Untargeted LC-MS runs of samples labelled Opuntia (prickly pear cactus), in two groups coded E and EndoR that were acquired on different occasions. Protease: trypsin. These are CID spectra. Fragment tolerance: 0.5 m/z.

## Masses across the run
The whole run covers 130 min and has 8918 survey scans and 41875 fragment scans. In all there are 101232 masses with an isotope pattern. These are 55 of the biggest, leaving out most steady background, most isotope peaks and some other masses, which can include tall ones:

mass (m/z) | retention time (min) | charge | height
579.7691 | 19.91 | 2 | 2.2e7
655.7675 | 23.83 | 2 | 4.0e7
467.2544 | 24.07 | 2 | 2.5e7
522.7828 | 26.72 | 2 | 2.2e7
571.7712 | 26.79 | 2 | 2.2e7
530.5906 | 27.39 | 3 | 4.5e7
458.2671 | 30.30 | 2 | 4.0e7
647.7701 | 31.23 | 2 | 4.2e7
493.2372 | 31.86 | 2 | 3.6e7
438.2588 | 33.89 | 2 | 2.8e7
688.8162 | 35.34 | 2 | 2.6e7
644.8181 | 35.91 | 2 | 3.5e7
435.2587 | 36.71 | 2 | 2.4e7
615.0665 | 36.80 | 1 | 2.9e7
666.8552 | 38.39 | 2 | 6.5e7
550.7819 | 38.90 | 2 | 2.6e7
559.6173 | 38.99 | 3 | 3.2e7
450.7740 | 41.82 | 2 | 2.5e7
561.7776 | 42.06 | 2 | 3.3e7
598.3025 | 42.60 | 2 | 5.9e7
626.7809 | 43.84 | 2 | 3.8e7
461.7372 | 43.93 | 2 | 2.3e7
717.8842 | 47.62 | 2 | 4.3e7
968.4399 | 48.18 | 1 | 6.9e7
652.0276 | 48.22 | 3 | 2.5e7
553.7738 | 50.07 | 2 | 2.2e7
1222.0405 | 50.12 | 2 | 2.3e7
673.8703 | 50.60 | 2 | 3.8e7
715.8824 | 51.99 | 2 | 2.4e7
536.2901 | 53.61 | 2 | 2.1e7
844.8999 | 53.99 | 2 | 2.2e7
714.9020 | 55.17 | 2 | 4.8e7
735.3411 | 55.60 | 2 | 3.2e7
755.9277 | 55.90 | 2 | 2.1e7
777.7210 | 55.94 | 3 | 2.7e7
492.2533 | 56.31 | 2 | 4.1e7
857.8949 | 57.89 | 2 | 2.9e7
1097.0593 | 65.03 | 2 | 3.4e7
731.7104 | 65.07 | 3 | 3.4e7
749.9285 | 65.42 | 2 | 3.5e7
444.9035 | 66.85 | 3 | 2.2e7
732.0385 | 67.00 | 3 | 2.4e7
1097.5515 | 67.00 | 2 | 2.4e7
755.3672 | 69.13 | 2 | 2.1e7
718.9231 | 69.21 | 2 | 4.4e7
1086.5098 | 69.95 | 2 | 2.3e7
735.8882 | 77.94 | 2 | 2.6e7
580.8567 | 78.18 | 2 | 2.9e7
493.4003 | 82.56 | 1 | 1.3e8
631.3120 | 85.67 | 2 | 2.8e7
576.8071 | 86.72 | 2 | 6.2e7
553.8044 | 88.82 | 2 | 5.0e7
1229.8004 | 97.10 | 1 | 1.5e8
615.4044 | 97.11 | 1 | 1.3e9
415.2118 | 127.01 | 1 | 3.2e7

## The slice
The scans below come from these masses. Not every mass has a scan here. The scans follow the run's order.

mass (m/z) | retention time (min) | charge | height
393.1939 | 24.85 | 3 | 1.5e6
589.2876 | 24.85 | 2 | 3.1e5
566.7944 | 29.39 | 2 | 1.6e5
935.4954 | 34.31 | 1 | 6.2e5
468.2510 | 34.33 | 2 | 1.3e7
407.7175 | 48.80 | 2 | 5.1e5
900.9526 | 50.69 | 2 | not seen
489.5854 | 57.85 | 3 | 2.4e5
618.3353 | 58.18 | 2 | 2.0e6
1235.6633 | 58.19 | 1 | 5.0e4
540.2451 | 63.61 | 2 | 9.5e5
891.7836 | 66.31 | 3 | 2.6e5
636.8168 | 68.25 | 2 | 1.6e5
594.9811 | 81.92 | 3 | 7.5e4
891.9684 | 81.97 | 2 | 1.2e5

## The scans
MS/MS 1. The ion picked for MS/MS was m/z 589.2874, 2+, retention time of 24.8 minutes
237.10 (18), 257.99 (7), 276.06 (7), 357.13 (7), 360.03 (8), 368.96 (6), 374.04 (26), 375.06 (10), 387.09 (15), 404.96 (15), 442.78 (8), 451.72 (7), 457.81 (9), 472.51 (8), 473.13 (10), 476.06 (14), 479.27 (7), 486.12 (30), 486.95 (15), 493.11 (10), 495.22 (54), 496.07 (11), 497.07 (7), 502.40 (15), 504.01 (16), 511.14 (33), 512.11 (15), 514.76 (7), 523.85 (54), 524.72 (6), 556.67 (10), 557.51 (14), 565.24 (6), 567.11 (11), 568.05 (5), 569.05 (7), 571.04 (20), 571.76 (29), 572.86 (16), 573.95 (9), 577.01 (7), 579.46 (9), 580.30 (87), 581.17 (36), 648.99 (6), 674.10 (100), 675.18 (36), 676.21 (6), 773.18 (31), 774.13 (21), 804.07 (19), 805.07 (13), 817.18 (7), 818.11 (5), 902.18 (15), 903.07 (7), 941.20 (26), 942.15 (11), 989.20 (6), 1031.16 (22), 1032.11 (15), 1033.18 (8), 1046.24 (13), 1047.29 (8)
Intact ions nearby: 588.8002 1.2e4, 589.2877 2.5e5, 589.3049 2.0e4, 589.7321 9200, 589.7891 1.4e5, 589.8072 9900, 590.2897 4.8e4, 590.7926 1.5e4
Peptide: MGSEVYHNLK
Confidence: very strong, 99%
Ions assigned: 257.99 -> b3-H2O; 357.13 -> y3-NH3; 374.04 -> y3; 387.09 -> y6^2+; 404.96 -> b4; 451.72 -> y7^2+; 476.06 -> a5; 486.12 -> y8-H2O^2+ or b5-H2O; 493.11 -> y4-H2O; 495.22 -> y8^2+; 504.01 -> b5; 511.14 -> y4; 512.11 -> y4 13C; 523.85 -> y9^2+; 580.30 -> p-H2O^2+; 648.99 -> b6-H2O; 674.10 -> y5; 675.18 -> y5 13C; 773.18 -> y6; 804.07 -> b7; 902.18 -> y7; 903.07 -> y7 13C; 989.20 -> y8; 1031.16 -> b9; 1032.11 -> b9 13C; 1046.24 -> y9; 1047.29 -> y9 13C

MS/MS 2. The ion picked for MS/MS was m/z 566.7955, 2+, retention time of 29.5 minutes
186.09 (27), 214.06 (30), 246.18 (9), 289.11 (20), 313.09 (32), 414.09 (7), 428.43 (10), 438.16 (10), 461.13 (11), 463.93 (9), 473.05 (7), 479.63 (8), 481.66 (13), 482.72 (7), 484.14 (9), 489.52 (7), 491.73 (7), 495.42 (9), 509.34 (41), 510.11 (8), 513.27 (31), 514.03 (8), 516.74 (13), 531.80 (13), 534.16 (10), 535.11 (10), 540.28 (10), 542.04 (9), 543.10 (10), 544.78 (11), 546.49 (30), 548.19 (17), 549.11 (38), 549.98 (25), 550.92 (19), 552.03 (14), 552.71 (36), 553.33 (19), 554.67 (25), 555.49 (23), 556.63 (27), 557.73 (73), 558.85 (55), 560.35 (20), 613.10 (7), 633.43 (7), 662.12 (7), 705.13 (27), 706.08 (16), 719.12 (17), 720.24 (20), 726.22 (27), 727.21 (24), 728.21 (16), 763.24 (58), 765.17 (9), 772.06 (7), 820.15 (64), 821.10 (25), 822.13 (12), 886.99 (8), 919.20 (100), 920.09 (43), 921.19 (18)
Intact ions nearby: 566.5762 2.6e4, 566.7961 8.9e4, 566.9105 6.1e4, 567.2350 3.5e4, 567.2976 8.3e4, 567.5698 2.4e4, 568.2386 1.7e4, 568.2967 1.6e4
Peptide: NVVTGDVSDVK
Confidence: very strong, 98%
Ions assigned: 186.09 -> a2; 214.06 -> b2; 246.18 -> y2; 313.09 -> b3; 414.09 -> b4; 557.73 -> p-H2O^2+; 662.12 -> y6; 719.12 -> y7; 772.06 -> b8; 820.15 -> y8; 821.10 -> y8 13C; 919.20 -> y9; 920.09 -> y9 13C

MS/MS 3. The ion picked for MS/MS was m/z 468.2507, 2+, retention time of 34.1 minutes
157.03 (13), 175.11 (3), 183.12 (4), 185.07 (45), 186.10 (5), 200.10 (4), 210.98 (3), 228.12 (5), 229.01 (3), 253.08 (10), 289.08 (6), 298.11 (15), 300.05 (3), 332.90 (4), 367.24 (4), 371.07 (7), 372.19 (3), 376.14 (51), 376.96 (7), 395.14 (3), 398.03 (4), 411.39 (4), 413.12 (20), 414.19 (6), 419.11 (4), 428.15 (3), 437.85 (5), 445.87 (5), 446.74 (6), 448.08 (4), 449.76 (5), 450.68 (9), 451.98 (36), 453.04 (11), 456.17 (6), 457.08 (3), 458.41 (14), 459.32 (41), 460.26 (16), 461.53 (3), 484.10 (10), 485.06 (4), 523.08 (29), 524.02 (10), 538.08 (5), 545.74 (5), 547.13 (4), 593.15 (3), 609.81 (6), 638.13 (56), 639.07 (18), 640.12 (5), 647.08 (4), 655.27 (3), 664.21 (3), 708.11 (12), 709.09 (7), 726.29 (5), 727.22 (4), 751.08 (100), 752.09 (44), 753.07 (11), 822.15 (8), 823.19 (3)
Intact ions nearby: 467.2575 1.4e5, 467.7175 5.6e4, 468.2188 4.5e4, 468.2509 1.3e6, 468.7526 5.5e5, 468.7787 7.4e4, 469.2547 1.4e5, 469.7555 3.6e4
Peptide: LALDAYNR
Confidence: very strong, 99%
Ions assigned: 157.03 -> a2 or y1-H2O; 175.11 -> y1; 185.07 -> b2; 289.08 -> y2; 298.11 -> b3; 376.14 -> y6^2+; 395.14 -> b4-H2O; 413.12 -> b4; 414.19 -> b4 13C; 451.98 -> y3; 453.04 -> y3 13C; 459.32 -> p-H2O^2+; 484.10 -> b5; 485.06 -> b5 13C; 523.08 -> y4; 524.02 -> y4 13C; 638.13 -> y5; 639.07 -> y5 13C; 647.08 -> b6; 751.08 -> y6; 752.09 -> y6 13C

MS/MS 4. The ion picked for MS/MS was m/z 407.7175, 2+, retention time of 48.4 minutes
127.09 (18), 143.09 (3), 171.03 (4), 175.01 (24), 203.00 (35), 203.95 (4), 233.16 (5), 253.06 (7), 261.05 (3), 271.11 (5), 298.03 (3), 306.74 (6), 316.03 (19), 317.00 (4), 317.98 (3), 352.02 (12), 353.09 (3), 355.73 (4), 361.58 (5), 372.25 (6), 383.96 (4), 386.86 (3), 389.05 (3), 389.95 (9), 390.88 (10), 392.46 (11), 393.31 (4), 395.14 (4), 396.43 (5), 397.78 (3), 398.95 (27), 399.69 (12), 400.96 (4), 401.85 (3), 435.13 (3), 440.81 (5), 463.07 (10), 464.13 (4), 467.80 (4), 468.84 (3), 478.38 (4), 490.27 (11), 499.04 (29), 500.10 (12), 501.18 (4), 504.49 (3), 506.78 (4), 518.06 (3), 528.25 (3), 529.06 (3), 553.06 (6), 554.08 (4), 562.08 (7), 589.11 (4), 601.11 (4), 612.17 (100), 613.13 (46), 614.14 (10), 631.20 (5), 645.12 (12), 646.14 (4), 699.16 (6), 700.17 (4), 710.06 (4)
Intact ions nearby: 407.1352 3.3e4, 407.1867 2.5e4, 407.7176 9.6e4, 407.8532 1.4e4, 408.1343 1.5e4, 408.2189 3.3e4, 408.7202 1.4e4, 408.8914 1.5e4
Peptide: AMLFVHP
Confidence: very strong, 99%
Ions assigned: 175.01 -> a2; 203.00 -> b2; 253.06 -> y2; 298.03 -> b3-H2O; 316.03 -> b3; 352.02 -> y3; 353.09 -> y3 13C; 435.13 -> a4; 463.07 -> b4; 499.04 -> y4; 500.10 -> y4 13C; 562.08 -> b5; 612.17 -> y5; 613.13 -> y5 13C; 699.16 -> b6

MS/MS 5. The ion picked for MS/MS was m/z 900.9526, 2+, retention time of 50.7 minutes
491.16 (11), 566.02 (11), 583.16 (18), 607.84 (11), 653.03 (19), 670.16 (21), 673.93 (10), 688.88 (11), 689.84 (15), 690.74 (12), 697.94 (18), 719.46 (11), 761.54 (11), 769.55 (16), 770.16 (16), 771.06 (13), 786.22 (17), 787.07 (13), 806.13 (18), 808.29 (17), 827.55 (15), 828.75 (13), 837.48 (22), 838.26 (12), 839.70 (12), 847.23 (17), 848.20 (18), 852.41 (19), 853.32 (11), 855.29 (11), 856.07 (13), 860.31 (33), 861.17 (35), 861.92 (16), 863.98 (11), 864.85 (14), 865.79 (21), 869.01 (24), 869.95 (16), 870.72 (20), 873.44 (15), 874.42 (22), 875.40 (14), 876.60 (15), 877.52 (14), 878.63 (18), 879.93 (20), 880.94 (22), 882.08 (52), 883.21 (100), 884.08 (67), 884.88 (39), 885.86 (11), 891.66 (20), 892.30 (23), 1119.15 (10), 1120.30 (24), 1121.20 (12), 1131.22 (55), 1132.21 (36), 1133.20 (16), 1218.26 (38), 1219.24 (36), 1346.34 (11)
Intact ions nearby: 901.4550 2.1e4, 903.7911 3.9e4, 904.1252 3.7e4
Peptide: NQLNLSPDISEVSQEK
Confidence: strong, 90%
Ions assigned: 491.16 -> y4; 566.02 -> b5-NH3 or y10^2+; 583.16 -> b5; 653.03 -> b6-NH3; 670.16 -> b6; 806.13 -> y7; 882.08 -> b8; 891.66 -> p-H2O^2+; 1131.22 -> y10; 1132.21 -> y10 13C; 1218.26 -> y11; 1219.24 -> y11 13C

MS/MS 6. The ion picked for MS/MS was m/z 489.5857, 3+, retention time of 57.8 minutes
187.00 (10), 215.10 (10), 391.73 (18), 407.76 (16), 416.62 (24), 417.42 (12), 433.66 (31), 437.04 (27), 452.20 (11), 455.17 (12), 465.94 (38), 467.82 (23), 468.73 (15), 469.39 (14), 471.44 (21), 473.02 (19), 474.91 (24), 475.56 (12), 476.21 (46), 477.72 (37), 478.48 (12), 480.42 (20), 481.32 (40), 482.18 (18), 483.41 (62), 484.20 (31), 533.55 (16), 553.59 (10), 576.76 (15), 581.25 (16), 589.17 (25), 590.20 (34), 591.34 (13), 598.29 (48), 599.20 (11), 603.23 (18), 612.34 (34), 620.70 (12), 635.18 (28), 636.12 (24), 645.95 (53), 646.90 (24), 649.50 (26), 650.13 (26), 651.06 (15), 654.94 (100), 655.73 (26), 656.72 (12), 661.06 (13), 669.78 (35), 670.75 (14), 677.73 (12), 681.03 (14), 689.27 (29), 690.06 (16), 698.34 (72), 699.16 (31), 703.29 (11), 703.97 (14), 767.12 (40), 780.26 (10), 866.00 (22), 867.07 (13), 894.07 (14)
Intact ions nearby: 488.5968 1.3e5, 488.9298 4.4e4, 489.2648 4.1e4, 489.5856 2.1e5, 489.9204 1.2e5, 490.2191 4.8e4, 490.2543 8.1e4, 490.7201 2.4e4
Peptide: unknown

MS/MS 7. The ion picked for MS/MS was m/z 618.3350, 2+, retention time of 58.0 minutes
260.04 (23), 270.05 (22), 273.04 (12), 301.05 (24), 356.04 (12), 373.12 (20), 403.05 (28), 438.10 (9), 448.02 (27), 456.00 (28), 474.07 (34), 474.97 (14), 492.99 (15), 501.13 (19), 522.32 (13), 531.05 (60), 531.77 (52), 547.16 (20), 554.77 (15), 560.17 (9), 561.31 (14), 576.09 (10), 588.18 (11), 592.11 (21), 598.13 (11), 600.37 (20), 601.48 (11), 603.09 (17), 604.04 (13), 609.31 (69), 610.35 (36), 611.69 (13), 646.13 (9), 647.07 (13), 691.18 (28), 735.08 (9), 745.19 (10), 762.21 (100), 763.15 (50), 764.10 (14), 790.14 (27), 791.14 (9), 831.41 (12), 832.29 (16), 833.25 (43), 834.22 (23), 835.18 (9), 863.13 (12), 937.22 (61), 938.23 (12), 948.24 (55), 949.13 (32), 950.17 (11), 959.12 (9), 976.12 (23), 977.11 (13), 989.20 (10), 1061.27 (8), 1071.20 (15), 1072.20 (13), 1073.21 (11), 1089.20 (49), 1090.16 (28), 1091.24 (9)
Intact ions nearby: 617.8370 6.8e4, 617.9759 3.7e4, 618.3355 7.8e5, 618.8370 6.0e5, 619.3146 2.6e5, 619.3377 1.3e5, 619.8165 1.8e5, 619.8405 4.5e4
Peptide: SSLDAFNQIIK
Confidence: very strong, 99%
Ions assigned: 260.04 -> y2 or a3; 270.05 -> b3-H2O; 356.04 -> y3-NH3; 373.12 -> y3; 403.05 -> b4; 456.00 -> b5-H2O; 474.07 -> b5; 474.97 -> b5 13C; 501.13 -> y4; 531.05 -> y9^2+; 598.13 -> y5-NH3; 603.09 -> b6-H2O; 609.31 -> p-H2O^2+; 735.08 -> b7; 745.19 -> y6-NH3; 762.21 -> y6; 763.15 -> y6 13C; 833.25 -> y7; 834.22 -> y7 13C; 863.13 -> b8; 948.24 -> y8; 949.13 -> y8 13C; 976.12 -> b9; 977.11 -> b9 13C; 1061.27 -> y9; 1089.20 -> b10; 1090.16 -> b10 13C

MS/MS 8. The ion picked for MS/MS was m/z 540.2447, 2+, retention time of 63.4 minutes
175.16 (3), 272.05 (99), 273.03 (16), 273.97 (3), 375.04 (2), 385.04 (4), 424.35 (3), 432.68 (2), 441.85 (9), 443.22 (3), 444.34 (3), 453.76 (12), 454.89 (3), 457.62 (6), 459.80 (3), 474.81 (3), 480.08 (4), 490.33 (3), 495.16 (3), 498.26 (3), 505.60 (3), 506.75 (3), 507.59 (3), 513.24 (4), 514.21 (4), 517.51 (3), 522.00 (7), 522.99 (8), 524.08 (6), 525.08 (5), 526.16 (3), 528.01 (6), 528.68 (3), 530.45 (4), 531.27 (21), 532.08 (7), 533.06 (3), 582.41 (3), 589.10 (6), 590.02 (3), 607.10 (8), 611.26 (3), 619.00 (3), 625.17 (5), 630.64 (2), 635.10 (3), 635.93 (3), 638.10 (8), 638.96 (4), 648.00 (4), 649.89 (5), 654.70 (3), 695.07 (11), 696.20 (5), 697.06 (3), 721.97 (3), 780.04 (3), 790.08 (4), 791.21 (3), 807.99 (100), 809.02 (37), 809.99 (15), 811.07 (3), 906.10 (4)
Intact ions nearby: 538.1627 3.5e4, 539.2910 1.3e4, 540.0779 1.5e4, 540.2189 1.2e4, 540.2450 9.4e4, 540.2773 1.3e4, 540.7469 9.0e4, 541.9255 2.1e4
Peptide: (+42.01)-MDADYGIPR
Confidence: weak, 45%
Ions assigned: 272.05 -> y2; 385.04 -> y3; 453.76 -> y8^2+; 531.27 -> p-H2O^2+; 638.10 -> b5; 638.96 -> b5 13C; 695.07 -> b6; 696.20 -> b6 13C; 790.08 -> b7-H2O; 807.99 -> b7; 809.02 -> b7 13C

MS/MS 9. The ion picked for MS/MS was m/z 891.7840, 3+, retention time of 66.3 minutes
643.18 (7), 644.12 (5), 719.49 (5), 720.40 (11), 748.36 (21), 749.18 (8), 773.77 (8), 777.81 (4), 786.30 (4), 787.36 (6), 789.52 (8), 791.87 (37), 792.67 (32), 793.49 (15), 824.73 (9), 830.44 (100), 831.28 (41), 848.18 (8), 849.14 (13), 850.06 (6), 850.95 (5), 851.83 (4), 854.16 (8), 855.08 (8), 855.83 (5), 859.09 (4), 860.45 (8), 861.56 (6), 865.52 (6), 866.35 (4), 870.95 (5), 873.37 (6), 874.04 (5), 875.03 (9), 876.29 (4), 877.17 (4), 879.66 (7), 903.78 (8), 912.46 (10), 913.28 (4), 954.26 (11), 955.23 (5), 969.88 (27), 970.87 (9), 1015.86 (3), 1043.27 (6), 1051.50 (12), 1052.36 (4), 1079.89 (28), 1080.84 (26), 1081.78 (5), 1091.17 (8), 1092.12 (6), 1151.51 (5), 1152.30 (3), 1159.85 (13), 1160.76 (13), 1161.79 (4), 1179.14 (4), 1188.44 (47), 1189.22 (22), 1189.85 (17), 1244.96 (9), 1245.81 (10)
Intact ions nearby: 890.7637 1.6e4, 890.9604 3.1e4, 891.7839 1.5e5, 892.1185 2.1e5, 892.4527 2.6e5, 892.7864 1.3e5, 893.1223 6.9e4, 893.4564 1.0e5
Peptide: LAIGC(+57.02)GYDQISGPSYHPVDGVLGLGK
Confidence: very strong, 99%
Ions assigned: 748.36 -> y15^2+; 791.87 -> y16^2+ or b15^2+; 830.44 -> y24^3+; 854.16 -> y25^3+; 860.45 -> b16^2+; 912.46 -> y18^2+; 969.88 -> y19^2+; 1051.50 -> y20^2+; 1079.89 -> y21^2+; 1179.14 -> b23^2+; 1188.44 -> y23^2+; 1244.96 -> y24^2+

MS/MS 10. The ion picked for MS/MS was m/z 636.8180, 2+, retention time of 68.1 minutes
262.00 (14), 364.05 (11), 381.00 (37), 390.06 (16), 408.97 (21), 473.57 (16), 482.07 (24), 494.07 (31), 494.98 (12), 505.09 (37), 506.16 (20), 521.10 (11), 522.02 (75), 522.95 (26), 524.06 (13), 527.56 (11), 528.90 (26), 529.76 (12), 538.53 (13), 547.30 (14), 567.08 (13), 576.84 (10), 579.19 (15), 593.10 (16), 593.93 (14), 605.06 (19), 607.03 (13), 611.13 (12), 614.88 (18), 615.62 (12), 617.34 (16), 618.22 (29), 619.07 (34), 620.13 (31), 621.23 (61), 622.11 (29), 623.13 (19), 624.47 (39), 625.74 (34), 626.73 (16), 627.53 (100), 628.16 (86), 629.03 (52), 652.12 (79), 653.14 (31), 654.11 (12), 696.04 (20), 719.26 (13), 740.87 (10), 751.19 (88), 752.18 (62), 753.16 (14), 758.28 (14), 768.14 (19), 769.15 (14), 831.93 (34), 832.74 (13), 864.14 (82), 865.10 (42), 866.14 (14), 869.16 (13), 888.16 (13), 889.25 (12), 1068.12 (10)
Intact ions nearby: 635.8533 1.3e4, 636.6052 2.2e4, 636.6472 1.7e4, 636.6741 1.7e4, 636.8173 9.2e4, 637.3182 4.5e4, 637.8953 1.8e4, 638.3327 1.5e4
Peptide: GFGFIVFDNEK
Confidence: very strong, 99%
Ions assigned: 262.00 -> b3; 381.00 -> a4; 390.06 -> y3; 408.97 -> b4; 505.09 -> y4; 522.02 -> b5; 522.95 -> b5 13C; 621.23 -> b6; 622.11 -> b6 13C; 627.53 -> p-H2O^2+; 652.12 -> y5; 653.14 -> y5 13C; 751.19 -> y6; 768.14 -> b7; 864.14 -> y7; 865.10 -> y7 13C

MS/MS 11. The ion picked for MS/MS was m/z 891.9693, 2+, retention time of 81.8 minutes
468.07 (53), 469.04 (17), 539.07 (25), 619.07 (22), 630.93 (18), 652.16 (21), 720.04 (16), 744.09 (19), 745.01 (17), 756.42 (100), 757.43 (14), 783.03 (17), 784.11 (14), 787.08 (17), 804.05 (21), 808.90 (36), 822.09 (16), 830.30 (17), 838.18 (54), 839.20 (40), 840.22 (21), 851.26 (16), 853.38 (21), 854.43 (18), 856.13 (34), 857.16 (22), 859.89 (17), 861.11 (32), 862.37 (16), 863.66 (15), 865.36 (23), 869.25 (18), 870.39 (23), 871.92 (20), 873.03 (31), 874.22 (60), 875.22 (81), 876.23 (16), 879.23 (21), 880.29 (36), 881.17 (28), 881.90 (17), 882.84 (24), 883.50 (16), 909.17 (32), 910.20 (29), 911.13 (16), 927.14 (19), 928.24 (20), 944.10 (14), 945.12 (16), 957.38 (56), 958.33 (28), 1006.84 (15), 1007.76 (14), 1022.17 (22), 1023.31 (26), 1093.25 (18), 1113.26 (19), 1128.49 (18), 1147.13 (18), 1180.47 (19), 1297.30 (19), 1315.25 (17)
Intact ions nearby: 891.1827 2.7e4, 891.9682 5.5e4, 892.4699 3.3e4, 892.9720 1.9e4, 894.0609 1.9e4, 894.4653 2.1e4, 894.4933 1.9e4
Peptide: TVSDSLSALAWIAYTGK
Confidence: very strong, 99%
Ions assigned: 468.07 -> y4; 469.04 -> y4 13C; 539.07 -> y5; 652.16 -> y6; 838.18 -> y7; 856.13 -> b9-H2O; 857.16 -> b9-H2O 13C; 874.22 -> b9; 882.84 -> p-H2O^2+; 909.17 -> y8; 1093.25 -> y10; 1113.26 -> b11-H2O; 1180.47 -> y11

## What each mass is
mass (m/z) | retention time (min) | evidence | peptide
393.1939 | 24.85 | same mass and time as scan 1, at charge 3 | MGSEVYHNLK
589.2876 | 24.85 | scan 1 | MGSEVYHNLK
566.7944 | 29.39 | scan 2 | NVVTGDVSDVK
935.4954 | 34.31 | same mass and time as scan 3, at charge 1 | LALDAYNR
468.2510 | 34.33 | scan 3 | LALDAYNR
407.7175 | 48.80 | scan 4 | AMLFVHP
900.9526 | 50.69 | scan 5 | NQLNLSPDISEVSQEK
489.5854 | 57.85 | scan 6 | not assigned
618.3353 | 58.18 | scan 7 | SSLDAFNQIIK
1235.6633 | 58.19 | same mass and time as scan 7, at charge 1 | SSLDAFNQIIK
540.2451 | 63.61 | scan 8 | (+42.01)-MDADYGIPR (only a guess)
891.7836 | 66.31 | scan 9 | LAIGC(+57.02)GYDQISGPSYHPVDGVLGLGK
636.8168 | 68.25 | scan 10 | GFGFIVFDNEK
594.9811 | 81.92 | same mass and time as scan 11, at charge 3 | TVSDSLSALAWIAYTGK
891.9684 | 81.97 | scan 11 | TVSDSLSALAWIAYTGK